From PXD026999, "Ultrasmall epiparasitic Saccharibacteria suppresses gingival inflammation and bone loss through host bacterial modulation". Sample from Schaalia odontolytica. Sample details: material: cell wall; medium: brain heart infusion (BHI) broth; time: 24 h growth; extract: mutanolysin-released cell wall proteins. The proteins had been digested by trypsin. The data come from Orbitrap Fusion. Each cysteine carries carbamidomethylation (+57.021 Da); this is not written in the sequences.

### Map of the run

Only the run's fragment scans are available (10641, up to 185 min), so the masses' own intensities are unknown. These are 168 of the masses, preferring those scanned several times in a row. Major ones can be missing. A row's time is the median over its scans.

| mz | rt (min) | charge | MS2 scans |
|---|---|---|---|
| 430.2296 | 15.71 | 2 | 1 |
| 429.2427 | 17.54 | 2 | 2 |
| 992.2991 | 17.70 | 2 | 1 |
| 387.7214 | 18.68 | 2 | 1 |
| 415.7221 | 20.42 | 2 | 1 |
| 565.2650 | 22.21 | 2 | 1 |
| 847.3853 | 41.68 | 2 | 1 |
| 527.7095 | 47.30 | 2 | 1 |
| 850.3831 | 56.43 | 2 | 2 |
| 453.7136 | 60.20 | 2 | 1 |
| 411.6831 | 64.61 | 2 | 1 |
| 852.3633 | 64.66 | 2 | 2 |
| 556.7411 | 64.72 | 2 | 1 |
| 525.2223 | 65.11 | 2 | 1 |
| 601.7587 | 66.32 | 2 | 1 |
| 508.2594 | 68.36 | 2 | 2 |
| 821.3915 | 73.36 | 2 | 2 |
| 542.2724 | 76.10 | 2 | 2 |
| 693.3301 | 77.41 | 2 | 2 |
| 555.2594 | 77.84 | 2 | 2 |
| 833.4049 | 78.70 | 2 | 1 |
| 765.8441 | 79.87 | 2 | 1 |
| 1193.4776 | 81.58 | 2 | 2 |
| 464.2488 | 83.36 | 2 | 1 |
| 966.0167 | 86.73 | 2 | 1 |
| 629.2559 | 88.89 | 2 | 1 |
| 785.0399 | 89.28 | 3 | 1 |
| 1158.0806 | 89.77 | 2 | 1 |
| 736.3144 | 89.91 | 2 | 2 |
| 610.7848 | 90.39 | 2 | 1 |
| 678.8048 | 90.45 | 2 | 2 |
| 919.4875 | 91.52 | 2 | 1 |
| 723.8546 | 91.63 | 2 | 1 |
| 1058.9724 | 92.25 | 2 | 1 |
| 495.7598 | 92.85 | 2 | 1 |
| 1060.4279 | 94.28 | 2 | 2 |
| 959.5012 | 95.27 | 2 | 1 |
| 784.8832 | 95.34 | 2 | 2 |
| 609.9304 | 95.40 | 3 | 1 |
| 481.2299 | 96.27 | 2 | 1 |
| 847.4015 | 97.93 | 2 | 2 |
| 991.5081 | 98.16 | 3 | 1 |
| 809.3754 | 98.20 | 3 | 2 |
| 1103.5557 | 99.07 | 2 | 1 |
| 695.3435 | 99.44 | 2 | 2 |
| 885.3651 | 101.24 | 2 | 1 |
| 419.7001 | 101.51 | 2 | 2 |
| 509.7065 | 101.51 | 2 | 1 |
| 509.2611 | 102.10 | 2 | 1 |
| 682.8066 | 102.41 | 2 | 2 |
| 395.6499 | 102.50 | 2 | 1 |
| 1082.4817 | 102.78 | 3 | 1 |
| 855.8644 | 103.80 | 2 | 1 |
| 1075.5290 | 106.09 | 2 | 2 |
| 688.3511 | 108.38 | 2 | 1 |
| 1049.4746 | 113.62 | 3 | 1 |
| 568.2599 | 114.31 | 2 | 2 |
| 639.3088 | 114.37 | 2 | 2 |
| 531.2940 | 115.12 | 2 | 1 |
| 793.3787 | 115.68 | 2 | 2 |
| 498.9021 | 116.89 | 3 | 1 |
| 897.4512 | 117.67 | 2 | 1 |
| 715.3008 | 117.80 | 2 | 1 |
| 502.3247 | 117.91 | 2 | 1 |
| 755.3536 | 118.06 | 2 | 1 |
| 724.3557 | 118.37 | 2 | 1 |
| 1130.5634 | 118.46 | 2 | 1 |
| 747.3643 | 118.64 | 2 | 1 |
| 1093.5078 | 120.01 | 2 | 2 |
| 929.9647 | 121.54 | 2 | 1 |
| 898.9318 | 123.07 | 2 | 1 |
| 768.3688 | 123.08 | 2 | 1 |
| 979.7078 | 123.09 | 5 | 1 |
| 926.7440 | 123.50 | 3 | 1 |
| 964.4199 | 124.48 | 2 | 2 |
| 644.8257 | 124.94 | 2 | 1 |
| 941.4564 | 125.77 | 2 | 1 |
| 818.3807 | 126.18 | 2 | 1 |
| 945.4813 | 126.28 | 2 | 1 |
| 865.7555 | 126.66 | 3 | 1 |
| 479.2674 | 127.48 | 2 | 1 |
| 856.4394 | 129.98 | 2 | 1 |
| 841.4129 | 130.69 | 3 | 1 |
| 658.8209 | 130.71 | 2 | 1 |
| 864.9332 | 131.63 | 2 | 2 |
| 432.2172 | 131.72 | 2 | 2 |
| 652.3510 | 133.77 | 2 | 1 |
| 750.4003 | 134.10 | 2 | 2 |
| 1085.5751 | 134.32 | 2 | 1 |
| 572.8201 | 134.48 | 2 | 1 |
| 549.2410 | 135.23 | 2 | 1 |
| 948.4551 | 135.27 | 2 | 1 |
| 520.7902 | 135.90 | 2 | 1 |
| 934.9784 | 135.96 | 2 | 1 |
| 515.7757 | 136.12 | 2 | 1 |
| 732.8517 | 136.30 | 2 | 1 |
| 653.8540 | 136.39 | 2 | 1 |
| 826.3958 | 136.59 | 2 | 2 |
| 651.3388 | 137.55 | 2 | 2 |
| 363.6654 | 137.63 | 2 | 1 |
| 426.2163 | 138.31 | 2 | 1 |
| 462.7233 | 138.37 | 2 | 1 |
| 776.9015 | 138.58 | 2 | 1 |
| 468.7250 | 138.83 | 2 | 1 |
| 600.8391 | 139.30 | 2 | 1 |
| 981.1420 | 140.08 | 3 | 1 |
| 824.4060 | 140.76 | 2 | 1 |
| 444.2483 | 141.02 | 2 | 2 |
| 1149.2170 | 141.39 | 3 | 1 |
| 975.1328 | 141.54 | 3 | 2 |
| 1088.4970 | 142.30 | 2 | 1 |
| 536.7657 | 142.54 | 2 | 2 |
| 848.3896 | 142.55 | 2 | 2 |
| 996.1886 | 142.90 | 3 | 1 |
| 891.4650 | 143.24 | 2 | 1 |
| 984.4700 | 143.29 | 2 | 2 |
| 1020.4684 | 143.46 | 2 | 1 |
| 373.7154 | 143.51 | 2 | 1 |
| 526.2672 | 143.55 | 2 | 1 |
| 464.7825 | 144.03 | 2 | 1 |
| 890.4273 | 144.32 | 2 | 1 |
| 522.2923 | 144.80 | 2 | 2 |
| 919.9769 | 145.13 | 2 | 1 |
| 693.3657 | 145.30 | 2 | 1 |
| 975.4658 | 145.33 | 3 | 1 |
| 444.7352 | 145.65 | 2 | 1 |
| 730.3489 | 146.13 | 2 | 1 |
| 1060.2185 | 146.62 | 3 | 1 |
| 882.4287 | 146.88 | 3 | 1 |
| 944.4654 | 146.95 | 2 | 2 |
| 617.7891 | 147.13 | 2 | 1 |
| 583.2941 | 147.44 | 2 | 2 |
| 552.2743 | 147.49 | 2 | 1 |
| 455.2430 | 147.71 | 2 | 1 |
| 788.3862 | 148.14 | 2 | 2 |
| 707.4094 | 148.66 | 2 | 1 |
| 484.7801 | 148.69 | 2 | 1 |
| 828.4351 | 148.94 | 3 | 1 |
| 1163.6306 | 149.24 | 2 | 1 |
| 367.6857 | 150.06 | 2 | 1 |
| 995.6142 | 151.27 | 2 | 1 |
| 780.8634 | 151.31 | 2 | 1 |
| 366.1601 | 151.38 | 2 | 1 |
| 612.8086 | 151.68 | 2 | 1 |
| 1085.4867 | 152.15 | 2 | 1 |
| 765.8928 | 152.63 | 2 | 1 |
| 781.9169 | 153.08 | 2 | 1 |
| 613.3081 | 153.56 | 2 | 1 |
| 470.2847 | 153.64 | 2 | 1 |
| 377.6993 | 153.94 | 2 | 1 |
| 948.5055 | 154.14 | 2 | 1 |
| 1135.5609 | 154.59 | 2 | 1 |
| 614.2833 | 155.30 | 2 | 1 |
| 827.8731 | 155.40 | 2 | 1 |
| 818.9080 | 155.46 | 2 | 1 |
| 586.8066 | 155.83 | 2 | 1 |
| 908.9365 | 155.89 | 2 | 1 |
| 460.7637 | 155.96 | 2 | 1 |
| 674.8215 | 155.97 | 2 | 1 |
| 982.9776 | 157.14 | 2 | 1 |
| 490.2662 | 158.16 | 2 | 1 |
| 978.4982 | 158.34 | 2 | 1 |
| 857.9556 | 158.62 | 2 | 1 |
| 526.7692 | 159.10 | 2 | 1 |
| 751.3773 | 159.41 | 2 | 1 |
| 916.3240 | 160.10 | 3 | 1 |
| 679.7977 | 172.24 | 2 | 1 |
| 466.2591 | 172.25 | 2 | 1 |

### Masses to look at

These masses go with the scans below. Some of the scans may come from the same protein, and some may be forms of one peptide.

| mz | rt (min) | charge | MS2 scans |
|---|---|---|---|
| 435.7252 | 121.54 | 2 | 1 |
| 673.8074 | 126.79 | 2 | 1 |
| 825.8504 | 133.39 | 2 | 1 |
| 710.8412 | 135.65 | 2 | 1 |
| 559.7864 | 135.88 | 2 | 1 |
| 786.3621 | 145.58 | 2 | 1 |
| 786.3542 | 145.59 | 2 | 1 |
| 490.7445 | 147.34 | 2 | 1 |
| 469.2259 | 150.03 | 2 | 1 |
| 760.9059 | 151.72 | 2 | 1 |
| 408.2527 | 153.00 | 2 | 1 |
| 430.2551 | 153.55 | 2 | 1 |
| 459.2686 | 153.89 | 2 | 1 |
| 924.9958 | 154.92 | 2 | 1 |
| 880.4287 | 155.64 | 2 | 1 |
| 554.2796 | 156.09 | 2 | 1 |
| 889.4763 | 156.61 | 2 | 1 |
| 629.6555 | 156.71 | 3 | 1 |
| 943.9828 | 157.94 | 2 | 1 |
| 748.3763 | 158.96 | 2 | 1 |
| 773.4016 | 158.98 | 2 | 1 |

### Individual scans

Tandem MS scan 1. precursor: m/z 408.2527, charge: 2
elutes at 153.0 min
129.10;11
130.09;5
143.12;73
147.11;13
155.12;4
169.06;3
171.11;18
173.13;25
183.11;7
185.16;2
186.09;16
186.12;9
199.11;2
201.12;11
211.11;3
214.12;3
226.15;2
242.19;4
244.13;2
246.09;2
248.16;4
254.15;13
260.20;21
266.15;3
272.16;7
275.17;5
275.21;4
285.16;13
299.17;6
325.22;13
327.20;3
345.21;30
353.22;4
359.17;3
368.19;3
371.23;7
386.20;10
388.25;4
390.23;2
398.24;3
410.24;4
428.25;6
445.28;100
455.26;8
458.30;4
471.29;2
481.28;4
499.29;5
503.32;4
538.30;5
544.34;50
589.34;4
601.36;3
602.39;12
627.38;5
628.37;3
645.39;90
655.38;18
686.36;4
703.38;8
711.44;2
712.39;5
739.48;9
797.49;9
Ion assignments:
y_4 445.28
y_6 645.39
a_2 143.12
y_5 544.34
int(TV-28) 173.13
y_2 260.20
b_2 171.11
int(GQ) 186.09
y_1 147.11
b_3-18 254.15
int(VGQ) 285.16
y_1-18 129.10
int(TV) 201.12
int(TVGQ) 386.20
int(TV-18) 183.11
b_3 272.16
b_4 371.23
int(GQL) 299.17
b_5 428.25
b_6-18 538.30
y_1-17 130.09
y_6-18 627.38
b_4-18 353.22
y_3 388.25
b_5-18 410.24
y_2-18 242.19
int(VGQL) 398.24
Interpretation: GLTVGQLK
Confidence in the match: confident, 99%

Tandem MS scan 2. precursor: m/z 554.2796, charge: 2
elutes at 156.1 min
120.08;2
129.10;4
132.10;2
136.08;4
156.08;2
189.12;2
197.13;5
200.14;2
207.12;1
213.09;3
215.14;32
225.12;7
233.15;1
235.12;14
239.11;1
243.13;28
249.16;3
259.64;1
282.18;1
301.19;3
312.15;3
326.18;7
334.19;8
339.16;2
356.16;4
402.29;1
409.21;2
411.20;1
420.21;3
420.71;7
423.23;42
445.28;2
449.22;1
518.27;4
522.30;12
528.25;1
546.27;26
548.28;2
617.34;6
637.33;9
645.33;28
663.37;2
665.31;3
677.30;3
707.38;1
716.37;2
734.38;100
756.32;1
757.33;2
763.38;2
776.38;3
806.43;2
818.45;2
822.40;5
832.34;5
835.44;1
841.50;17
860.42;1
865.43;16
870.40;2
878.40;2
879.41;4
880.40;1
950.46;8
Ion assignments:
y_7 734.38
y_4 423.23
a_2 215.14
b_2 243.13
int(PDVPHV) 645.33
int(PDVPH) 546.27
y_8 865.43
int(PH) 235.12
y_5 522.30
y_6 637.33
int(VPH) 334.19
b_2-18 225.12
y_3 326.18
int(VP) 197.13
b_3-18 356.16
int(PD) 213.09
int(PDV) 312.15
int(PDVP) 409.21
y_7-18 716.37
y_2 189.12
int(PH-28) 207.12
Interpretation: ELMPDVPHVA
Confidence in the match: confident, 99%

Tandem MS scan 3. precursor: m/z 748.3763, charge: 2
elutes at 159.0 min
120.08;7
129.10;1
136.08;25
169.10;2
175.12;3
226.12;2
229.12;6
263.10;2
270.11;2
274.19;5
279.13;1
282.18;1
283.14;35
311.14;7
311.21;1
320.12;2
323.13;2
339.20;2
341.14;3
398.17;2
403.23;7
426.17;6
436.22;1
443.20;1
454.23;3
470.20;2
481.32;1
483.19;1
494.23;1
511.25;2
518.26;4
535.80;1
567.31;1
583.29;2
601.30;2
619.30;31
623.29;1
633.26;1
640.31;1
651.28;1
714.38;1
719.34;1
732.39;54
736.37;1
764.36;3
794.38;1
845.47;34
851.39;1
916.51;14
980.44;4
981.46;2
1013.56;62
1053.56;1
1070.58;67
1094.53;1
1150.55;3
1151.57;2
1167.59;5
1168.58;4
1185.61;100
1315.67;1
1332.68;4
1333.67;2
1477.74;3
Ion assignments:
y_11 1185.61
y_10 1070.58
y_9 1013.56
y_6 732.39
a_2 283.14
y_7 845.47
y_5 619.30
Imm-Y 136.08
y_8 916.51
b_2 311.14
Imm-F 120.08
y_3 403.23
b_3 426.17
int(EV) 229.12
y_11-18 1167.59
y_2 274.19
y_12 1332.68
y_4 518.26
y_11-17 1168.58
int(DGPA) 341.14
y_1 175.12
b_7 764.36
y_5-18 601.30
int(FDG) 320.12
int(PA) 169.10
int(GPA) 226.12
int(FD) 263.10
int(GPAL) 339.20
a_3 398.17
int(DGP) 270.11
b_6 651.28
b_4 483.19
b_6-18 633.26
y_10^2+ 535.80
y_10-17 1053.56
int(PAL) 282.18
a_7 736.37
y_6-18 714.38
Interpretation: YFDGPALITDEVR
Confidence in the match: confident, 99%

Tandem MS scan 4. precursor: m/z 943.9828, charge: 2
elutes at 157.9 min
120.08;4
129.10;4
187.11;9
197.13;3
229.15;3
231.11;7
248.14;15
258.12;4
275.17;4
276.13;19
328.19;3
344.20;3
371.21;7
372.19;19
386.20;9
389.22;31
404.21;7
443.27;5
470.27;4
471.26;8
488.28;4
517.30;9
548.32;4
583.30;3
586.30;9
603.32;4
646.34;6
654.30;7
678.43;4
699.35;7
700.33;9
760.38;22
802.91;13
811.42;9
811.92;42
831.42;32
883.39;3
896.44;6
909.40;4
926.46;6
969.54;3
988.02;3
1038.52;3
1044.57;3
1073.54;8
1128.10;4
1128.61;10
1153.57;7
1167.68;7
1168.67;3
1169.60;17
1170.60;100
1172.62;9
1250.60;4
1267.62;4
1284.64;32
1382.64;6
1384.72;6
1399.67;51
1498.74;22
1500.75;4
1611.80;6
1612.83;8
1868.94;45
Ion assignments:
y_10 1170.60
y_12 1399.67
y_7 831.42
y_11 1284.64
b_3 389.22
y_13 1498.74
y_6 760.38
b_2 276.13
b_3-17 372.19
a_2 248.14
y_4 517.30
y_3-18 386.20
y_12^2+ 700.33
y_9 1073.54
b_4-17 471.26
y_10-17 1153.57
b_6-18 699.35
y_3 404.21
int(PELANE) 654.30
b_3-18 371.21
y_5 646.34
y_12-17 1382.64
b_4 488.28
b_2-18 258.12
y_2 275.17
b_4-18 470.27
y_11-17 1267.62
Imm-F 120.08
y_1-18 129.10
int(LVD) 328.19
b_9-18 1038.52
Interpretation: QFLVDNPELANEIEQK
Confidence in the match: confident, 99%

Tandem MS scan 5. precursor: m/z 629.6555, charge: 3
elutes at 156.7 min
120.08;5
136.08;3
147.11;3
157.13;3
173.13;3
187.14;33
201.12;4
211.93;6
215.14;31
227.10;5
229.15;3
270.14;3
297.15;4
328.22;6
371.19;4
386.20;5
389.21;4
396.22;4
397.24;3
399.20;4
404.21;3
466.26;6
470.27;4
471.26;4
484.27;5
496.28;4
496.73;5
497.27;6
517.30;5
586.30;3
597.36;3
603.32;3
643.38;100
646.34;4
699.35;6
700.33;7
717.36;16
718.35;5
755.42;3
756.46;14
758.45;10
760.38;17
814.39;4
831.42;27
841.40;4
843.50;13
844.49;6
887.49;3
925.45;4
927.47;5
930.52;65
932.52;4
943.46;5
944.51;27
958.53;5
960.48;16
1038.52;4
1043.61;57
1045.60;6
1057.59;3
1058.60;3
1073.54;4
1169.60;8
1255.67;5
Same neutral mass as scan 4, in a different charge state. The peaks in common include that scan's b_3, y_3, y_4, y_5, y_6, y_7, y_9 and y_12^2+.
Ion assignments:
y_8 944.51
y_7 831.42
y_6 760.38
b_6 717.36
y_12^2+ 700.33
b_6-18 699.35
b_8 943.46
y_4 517.30
Imm-F 120.08
y_8-17 927.47
y_3-18 386.20
b_8-18 925.45
b_4-17 471.26
b_9-18 1038.52
int(IEQ) 371.19
y_5 646.34
b_7 814.39
y_9 1073.54
b_3 389.21
b_4-18 470.27
y_3 404.21
y_1 147.11
b_5 603.32
Interpretation: QFLVDNPELANEIEQK
Confidence in the match: confident, 99%

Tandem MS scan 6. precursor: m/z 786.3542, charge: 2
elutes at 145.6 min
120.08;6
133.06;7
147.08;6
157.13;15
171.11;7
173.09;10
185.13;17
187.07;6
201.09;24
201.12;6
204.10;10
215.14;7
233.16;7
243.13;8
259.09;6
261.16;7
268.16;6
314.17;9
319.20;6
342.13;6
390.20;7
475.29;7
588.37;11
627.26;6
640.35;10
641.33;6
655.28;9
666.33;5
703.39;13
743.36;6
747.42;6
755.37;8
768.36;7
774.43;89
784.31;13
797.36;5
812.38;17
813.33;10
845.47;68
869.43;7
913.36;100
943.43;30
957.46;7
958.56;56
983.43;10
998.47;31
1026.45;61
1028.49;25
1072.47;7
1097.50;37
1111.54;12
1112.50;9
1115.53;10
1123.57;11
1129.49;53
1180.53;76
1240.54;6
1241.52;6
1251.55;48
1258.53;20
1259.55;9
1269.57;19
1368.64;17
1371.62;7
Ion assignments:
y_11 1129.49
y_9 943.43
b_2 201.09
y_12 1258.53
y_8 812.38
a_2 173.09
y_6 640.35
b_3 314.17
y_7 755.37
y_2-17 243.13
y_10 1072.47
y_13 1371.62
y_12-18 1240.54
y_1 147.08
Interpretation: AEIEGEMGDSHVGLQ
Confidence in the match: confident, 99%

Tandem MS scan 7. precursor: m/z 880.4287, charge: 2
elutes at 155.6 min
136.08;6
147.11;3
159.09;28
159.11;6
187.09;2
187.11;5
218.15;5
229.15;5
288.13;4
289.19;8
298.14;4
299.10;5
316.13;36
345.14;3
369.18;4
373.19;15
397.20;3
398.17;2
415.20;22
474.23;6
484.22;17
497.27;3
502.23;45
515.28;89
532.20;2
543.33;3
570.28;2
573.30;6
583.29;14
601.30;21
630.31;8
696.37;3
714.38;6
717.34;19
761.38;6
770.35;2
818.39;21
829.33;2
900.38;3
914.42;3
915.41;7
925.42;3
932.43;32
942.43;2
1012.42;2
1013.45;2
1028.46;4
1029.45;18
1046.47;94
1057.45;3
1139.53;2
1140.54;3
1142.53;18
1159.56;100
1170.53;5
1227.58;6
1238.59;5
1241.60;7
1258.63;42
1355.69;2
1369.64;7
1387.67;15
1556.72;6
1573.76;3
Ion assignments:
y_11 1159.56
y_10 1046.47
y_5 515.28
b_4 502.23
y_12 1258.63
int(WE) 316.13
y_9 932.43
Imm-W 159.09
int(VWE) 415.20
y_8 818.39
b_5 601.30
y_7 717.34
y_11-17 1142.53
y_10-17 1029.45
b_4-18 484.22
y_13 1387.67
b_3 373.19
b_5-18 583.29
y_3 289.19
y_6 630.31
y_12-17 1241.60
y_9-17 915.41
a_5 573.30
a_4 474.23
y_14-17 1556.72
b_6 714.38
a_2 159.11
b_2 187.11
y_2 218.15
y_10-18 1028.46
int(PEA) 298.14
int(WE-28) 288.13
int(PEAA) 369.18
y_1 147.11
y_14 1573.76
b_6-18 696.37
y_5-18 497.27
y_9-18 914.42
Interpretation: SVWEVINNTSDPEAAK
Confidence in the match: confident, 99%

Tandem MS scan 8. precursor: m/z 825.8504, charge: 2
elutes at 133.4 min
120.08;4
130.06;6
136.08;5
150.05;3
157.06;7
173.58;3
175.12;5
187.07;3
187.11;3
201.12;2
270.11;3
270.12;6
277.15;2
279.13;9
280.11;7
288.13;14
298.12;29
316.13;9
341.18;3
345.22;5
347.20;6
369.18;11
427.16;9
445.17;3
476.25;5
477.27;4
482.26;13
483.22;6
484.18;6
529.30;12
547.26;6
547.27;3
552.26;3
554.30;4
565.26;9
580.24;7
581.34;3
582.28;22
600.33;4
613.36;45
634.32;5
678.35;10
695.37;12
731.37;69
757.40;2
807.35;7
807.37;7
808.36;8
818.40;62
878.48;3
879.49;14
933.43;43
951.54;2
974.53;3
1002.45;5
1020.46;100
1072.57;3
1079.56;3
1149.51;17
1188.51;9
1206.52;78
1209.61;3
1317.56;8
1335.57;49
Ion assignments:
y_10 1020.46
y_12 1206.52
y_7 731.37
y_8 818.40
y_13 1335.57
y_9 933.43
b_2-18 298.12
y_11 1149.51
a_2 288.13
b_3-18 427.16
y_12-18 1188.51
b_2 316.13
y_13-18 1317.56
y_3 347.20
b_4-18 484.18
y_4 476.25
y_10-18 1002.45
y_1 175.12
y_6 634.32
int(EG) 187.07
b_3 445.17
Interpretation: EWEGESDSPSAETAR
Confidence in the match: confident, 99%

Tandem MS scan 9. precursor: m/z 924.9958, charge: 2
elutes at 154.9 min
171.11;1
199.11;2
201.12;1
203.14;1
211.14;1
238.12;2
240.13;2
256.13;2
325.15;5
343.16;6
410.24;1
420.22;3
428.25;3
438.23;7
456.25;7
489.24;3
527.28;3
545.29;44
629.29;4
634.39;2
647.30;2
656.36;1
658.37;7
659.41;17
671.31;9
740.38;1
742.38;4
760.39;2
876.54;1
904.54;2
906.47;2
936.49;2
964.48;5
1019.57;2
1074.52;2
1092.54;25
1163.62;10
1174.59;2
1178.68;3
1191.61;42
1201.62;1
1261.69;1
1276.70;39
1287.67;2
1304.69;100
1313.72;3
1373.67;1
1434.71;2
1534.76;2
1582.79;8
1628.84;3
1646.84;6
Ion assignments:
b_12 1304.69
y_6 545.29
b_11 1191.61
a_12 1276.70
b_10 1092.54
a_11 1163.62
b_6 671.31
int(PTGSL) 456.25
y_7 658.37
b_16 1646.84
int(PTGS) 343.16
b_9 964.48
y_6-18 527.28
y_12 1178.68
b_16-18 1628.84
b_12-17 1287.67
b_11-17 1174.59
int(PPVQVI) 634.39
int(PTG-18) 238.12
b_10-18 1074.52
int(PT) 199.11
int(PTG) 256.13
a_9 936.49
b_2 171.11
y_2 203.14
int(IP) 211.14
int(SL) 201.12
Interpretation: LGDDNRPPVQVIPTGSLA
Confidence in the match: fairly confident, 90%

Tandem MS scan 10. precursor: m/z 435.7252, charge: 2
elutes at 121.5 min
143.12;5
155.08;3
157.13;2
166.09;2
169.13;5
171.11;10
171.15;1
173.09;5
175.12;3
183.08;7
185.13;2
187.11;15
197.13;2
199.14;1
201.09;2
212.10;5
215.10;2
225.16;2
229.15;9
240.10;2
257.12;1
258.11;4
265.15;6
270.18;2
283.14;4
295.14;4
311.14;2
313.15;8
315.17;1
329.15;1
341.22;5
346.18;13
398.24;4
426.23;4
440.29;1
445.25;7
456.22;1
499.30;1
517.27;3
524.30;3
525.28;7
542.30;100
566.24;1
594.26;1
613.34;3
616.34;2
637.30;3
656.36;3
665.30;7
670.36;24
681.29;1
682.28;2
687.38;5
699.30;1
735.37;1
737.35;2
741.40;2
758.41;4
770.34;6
Ion assignments:
y_5 542.30
y_7 670.36
y_3 346.18
b_2-18 183.08
y_5-17 525.28
y_4 445.25
int(PV-28) 169.13
a_2 173.09
b_3 258.11
y_1 175.12
y_6 613.34
y_8 741.40
int(PV) 197.13
b_3-18 240.10
b_2 201.09
b_4-18 311.14
y_3-17 329.15
Interpretation: EAGAPVGNR
Confidence in the match: confident, 99%

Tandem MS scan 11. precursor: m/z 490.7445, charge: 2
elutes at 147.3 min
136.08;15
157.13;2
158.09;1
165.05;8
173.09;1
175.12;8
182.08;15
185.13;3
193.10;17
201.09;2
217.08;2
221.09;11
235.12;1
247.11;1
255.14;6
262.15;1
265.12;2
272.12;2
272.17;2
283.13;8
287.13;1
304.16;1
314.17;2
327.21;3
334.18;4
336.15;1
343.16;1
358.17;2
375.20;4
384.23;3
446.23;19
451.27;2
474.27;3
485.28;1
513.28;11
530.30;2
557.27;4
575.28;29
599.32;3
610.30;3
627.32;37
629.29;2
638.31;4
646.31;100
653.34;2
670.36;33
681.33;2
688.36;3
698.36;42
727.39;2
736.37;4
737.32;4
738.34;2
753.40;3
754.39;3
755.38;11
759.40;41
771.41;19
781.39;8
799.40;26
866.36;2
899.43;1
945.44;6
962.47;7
Ion assignments:
b_7 698.36
b_6 627.32
a_7 670.36
b_8 799.40
a_8 771.41
y_1 182.08
Imm-Y 136.08
b_5 513.28
b_8-18 781.39
y_2 283.13
b_6-17 610.30
a_6 599.32
b_3 327.21
b_4 384.23
y_2-18 265.12
b_6^2+ 314.17
b_7-17 681.33
a_5 485.28
int(NAT) 287.13
y_3-18 336.15
Interpretation: RGLGENATY
Confidence in the match: confident, 99%

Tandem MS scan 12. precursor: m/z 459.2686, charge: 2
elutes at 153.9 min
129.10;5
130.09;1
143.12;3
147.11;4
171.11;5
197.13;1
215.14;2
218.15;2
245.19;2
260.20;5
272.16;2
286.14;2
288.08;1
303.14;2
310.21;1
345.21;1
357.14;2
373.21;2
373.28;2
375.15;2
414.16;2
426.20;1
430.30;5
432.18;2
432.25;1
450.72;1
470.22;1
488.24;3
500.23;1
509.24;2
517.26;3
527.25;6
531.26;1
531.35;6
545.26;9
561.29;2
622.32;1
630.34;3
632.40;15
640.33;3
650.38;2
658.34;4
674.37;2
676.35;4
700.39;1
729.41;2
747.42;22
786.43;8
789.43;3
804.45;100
Ion assignments:
y_8 804.45
y_7 747.42
y_6 632.40
b_6 545.26
y_8-18 786.43
b_6-18 527.25
y_5 531.35
y_2 260.20
b_2 171.11
y_4 430.30
y_1-18 129.10
b_7 658.34
y_1 147.11
b_5 488.24
a_6 517.26
b_7-18 640.33
a_2 143.12
int(TTGL) 373.21
b_3 286.14
y_7-18 729.41
int(GDTT) 375.15
int(TGL) 272.16
y_3 373.28
y_1-17 130.09
b_5-18 470.22
Interpretation: IGDTTGLIK
Confidence in the match: confident, 99%

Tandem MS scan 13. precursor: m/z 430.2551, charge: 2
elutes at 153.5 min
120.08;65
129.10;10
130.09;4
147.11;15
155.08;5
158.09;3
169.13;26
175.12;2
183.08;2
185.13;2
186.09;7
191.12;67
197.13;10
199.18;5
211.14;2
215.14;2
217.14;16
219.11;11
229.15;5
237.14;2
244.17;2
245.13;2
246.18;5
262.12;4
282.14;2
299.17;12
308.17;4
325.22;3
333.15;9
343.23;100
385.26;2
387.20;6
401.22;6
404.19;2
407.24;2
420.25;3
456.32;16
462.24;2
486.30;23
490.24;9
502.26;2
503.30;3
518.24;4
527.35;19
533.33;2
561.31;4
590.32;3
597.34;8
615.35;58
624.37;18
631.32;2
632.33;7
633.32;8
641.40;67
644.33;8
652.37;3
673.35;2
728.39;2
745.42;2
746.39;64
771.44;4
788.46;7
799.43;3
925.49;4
Ion assignments:
y_3 343.23
y_6 641.40
a_2 191.12
Imm-F 120.08
int(PV-28) 169.13
y_5 527.35
y_6-17 624.37
y_4 456.32
y_1 147.11
int(NAL) 299.17
b_2 219.11
y_1-18 129.10
int(PV) 197.13
b_3 333.15
int(NA) 186.09
y_7 788.46
y_2-17 229.15
y_2 246.18
y_1-17 130.09
int(FN) 262.12
y_7-17 771.44
y_3-18 325.22
int(NA-28) 158.09
int(AL) 185.13
int(LP) 211.14
b_4 404.19
Interpretation: AFNALPVK
Confidence in the match: confident, 99%

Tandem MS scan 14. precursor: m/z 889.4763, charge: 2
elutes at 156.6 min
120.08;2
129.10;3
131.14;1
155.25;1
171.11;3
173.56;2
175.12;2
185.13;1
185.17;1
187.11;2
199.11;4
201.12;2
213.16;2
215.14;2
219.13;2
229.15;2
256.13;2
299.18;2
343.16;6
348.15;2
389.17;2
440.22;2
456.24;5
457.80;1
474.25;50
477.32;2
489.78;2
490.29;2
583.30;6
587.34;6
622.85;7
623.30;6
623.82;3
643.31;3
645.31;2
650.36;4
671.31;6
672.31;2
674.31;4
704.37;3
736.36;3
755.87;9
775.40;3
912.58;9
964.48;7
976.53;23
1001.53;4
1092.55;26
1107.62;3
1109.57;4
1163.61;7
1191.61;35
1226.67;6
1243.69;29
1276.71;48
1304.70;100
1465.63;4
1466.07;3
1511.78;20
Against scan 9, the neutral mass is about 71.04 Da lighter. Shared peaks include scan 9's b_2, b_6, b_9, b_10, b_11 and b_12. Shifted by that mass: that scan's y_6 to 474.25 (y_5 here), y_7 to 587.34 (y_6 here).
Ion assignments:
b_12 1304.70
y_5 474.25
a_12 1276.71
b_11 1191.61
b_10 1092.55
b_9 964.48
b_6 671.31
int(PTGS) 343.16
y_6 587.34
y_5-18 456.24
int(PT) 199.11
b_2 171.11
a_6 643.31
y_2-18 201.12
int(VI) 213.16
y_2 219.13
int(VI-28) 185.17
Interpretation: LGDDNRPPVQVIPTGSL
Confidence in the match: fairly confident, 90%

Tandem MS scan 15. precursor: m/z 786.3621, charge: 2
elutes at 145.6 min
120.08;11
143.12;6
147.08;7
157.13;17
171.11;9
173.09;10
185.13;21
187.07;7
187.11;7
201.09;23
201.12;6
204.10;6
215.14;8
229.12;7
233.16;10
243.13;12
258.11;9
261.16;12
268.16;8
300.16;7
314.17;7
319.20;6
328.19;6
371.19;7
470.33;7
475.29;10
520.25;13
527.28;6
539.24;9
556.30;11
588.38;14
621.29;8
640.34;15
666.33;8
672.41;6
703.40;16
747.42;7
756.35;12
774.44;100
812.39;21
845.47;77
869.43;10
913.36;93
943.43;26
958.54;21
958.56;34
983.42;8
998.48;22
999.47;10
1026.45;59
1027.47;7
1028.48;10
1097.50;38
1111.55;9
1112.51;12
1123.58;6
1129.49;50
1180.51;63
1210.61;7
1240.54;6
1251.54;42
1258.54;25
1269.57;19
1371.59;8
The same precursor as scan 6 and at about the same time. Recurring here: that scan's b_2, b_3, y_1, y_6, y_8, y_9, y_11 and y_12.
Ion assignments:
y_11 1129.49
y_9 943.43
y_12 1258.54
b_2 201.09
y_8 812.39
y_6 640.34
y_2-17 243.13
a_2 173.09
y_1 147.08
y_3-17 300.16
b_3 314.17
y_12-18 1240.54
Interpretation: AEIEGEMGDSHVGLQ
Confidence in the match: fairly confident, 90%

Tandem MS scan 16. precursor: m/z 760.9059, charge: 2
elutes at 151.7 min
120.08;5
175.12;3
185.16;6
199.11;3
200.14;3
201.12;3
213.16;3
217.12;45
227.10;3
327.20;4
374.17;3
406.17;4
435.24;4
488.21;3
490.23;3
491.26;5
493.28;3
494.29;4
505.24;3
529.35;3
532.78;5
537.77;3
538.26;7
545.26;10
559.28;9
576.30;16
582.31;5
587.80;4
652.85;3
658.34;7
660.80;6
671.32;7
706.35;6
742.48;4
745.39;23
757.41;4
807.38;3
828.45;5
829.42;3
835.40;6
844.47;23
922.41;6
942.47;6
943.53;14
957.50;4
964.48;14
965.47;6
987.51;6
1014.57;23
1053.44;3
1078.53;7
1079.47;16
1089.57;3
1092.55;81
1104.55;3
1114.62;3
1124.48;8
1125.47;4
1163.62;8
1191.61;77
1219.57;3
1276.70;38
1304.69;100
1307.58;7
Compared with scan 14, the neutral mass is about 257.14 Da lighter. The peaks in common include scan 14's b_6, b_9, b_10, b_11 and b_12. Moved by the same mass: that scan's y_5 to 217.12 (y_2 here).
Ion assignments:
b_12 1304.69
b_10 1092.55
b_11 1191.61
y_2 217.12
a_12 1276.70
b_9 964.48
b_10-17^2+ 538.26
b_6 671.32
int(VI-28) 185.16
b_11-17^2+ 587.80
int(VQV) 327.20
b_10-18^2+ 537.77
b_12^2+ 652.85
int(VI) 213.16
y_2-18 199.11
Interpretation: LGDDNRPPVQVIPT
Confidence in the match: tentative, 55%
Lower-ranked matches: anything else (tentative, 45%)

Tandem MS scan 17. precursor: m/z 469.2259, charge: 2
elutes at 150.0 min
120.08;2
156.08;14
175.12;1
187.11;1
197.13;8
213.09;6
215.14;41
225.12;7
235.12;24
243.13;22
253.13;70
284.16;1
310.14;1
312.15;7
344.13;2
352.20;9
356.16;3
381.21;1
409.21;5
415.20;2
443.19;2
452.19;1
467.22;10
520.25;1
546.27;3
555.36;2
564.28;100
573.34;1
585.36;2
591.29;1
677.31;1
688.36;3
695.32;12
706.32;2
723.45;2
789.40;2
Compared with scan 2, the neutral mass is about 170.11 Da lighter. The peaks in common include that scan's b_2. Moved by the same mass: scan 2's y_3 to 156.08 (y_1 here), y_4 to 253.13 (y_2 here), y_5 to 352.20 (y_3 here), y_6 to 467.22 (y_4 here), y_7 to 564.28 (y_5 here).
Ion assignments:
y_5 564.28
y_2 253.13
a_2 215.14
y_2-18 235.12
b_2 243.13
y_1 156.08
y_6 695.32
y_4 467.22
y_3 352.20
int(VP) 197.13
b_2-18 225.12
int(PDV) 312.15
int(PD) 213.09
int(PDVP) 409.21
b_3-18 356.16
y_5-18 546.27
int(MPDV) 443.19
int(MPD) 344.13
y_6-18 677.31
Interpretation: ELMPDVPH
Confidence in the match: confident, 99%

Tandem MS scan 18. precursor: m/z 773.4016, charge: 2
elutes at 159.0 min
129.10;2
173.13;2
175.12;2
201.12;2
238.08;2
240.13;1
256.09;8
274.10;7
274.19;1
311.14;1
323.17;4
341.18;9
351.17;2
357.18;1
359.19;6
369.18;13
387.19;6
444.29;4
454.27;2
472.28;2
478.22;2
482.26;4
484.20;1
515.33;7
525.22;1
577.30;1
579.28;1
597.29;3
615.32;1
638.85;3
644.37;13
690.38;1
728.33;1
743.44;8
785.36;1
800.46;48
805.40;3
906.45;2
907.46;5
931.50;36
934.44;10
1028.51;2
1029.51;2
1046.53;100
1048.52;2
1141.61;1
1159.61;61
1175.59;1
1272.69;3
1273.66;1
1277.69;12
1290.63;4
Ion assignments:
y_10 1046.53
y_11 1159.61
y_8 800.46
y_9 931.50
y_6 644.37
b_4-18 369.18
y_7 743.44
b_3-18 256.09
b_3 274.10
y_5 515.33
b_4 387.19
a_4 359.19
b_5-18 482.26
y_4 444.29
y_12 1272.69
b_6-18 597.29
y_1 175.12
y_10-17 1029.51
int(SI-28) 173.13
int(SI) 201.12
y_10-18 1028.51
y_2 274.19
y_11-18 1141.61
b_7-18 728.33
int(GVEA) 357.18
Interpretation: EGSIIDMGVEAGIVR
Confidence in the match: confident, 99%

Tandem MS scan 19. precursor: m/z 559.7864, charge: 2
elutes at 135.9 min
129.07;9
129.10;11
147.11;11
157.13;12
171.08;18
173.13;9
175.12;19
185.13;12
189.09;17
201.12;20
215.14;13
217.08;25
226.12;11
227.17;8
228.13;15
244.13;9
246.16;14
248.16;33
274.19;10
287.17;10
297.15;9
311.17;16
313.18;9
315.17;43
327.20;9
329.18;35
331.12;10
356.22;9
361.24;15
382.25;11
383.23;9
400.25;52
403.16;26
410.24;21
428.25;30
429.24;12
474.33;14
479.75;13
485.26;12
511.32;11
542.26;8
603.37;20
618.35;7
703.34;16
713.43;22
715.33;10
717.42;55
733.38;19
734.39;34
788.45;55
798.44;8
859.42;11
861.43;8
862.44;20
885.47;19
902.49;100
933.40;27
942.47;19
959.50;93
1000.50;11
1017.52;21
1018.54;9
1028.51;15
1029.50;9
Ion assignments:
y_8 902.49
y_6 717.42
y_7 788.45
y_2 248.16
b_2 217.08
y_9 1017.52
y_5 603.37
y_8-17 885.47
a_2 189.09
y_3 361.24
y_4 474.33
y_9-17 1000.50
y_1 147.11
y_1-18 129.10
b_3 331.12
int(ELI) 356.22
Interpretation: TDNANELITK
Confidence in the match: confident, 99%

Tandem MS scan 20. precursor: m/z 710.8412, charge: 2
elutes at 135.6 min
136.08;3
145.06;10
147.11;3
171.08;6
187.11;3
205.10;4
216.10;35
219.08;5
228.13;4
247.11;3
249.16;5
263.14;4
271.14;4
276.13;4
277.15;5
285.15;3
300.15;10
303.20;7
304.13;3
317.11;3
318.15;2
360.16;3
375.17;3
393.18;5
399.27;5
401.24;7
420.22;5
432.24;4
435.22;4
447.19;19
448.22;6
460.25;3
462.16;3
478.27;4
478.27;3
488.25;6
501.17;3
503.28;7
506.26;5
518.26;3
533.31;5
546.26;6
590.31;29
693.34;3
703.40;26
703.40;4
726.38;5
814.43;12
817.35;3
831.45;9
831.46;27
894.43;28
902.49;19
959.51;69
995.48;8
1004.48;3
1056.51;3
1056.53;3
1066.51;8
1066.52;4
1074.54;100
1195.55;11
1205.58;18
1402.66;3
Ion assignments:
y_11 1074.54
y_10 959.51
b_3 216.10
y_6 590.31
y_8 831.46
y_7 703.40
y_9 902.49
y_12 1205.58
y_8-17 814.43
b_2 145.06
y_3 303.20
y_5 503.28
y_4 432.24
y_1 147.11
y_11-18 1056.53
b_6-18 501.17
b_5 462.16
Interpretation: SGAMDGAQLSAEGVK
Confidence in the match: confident, 99%

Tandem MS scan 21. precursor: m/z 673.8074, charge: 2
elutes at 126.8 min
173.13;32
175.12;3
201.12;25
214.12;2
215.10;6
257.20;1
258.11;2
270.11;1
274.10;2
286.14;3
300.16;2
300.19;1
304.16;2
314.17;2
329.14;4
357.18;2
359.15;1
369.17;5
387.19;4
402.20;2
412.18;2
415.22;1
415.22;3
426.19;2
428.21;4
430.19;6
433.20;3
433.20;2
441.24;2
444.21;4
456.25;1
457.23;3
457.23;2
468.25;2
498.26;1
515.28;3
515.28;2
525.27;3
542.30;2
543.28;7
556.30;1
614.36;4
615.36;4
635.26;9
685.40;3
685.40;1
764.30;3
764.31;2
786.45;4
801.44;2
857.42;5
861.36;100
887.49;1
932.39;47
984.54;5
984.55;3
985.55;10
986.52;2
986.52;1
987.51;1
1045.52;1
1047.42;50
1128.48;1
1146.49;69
Ion assignments:
y_7 861.36
y_10 1146.49
y_9 1047.42
y_8 932.39
a_2 173.13
b_2 201.12
y_5 635.26
int(VD) 215.10
int(VDA) 286.14
y_1 175.12
b_5-18 468.25
y_6 764.31
int(VVD) 314.17
y_2 304.16
y_3 433.20
b_4 415.22
b_3 300.19
y_10-18 1128.48
Interpretation: TVVDAPESDEER
Confidence in the match: confident, 99%

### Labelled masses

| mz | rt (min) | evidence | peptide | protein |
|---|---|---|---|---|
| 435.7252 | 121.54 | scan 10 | EAGAPVGNR | recA |
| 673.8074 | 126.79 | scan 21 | TVVDAPESDEER | atpG |
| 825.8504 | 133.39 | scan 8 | EWEGESDSPSAETAR | atpG |
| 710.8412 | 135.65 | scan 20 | SGAMDGAQLSAEGVK | rplJ |
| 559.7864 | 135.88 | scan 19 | TDNANELITK | atpG |
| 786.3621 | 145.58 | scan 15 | AEIEGEMGDSHVGLQ | recA |
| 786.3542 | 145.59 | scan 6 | AEIEGEMGDSHVGLQ | recA |
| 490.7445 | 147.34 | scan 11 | RGLGENATY | rplJ |
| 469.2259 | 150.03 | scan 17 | ELMPDVPH | ackA |
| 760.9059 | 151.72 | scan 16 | LGDDNRPPVQVIPT (uncertain) | recA, if the peptide is right |
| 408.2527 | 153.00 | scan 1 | GLTVGQLK | rplJ |
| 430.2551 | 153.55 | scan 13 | AFNALPVK | rplJ |
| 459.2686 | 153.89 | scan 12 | IGDTTGLIK | ackA |
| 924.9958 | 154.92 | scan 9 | LGDDNRPPVQVIPTGSLA | recA |
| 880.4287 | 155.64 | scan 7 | SVWEVINNTSDPEAAK | ackA |
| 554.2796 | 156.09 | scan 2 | ELMPDVPHVA | ackA |
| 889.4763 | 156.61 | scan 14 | LGDDNRPPVQVIPTGSL | recA |
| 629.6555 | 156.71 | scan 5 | QFLVDNPELANEIEQK | recA |
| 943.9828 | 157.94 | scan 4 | QFLVDNPELANEIEQK | recA |
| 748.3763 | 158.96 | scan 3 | YFDGPALITDEVR | ackA |
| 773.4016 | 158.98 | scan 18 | EGSIIDMGVEAGIVR | recA |

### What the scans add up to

- Scans 1, 11, 13 and 20: 4 peptides of Large ribosomal subunit protein uL10 (rplJ, A0A0V8S0A6). These scans cover residues 30-37, 41-49, 107-121 and 150-157 of its 174 residues.
- Scans 2, 3, 7, 12 and 17: 5 peptides of Acetate kinase (ackA, A0A0V8RXX7). These scans cover residues 37-45, 98-110, 136-145 and 283-298 of its 399 residues.
- Scans 4, 5, 6, 9, 10, 14, 15 and 18: 6 peptides of Protein RecA (recA, A0A0V8RRN1). These scans cover residues 39-56, 163-177, 243-251, 281-295 and 317-332 of its 363 residues. Scan 16 may belong here too.
- Scans 8, 19 and 21: 3 peptides of ATP synthase gamma chain (atpG, A0A0V8RSV2). These scans cover residues 137-151, 197-208 and 270-279 of its 309 residues.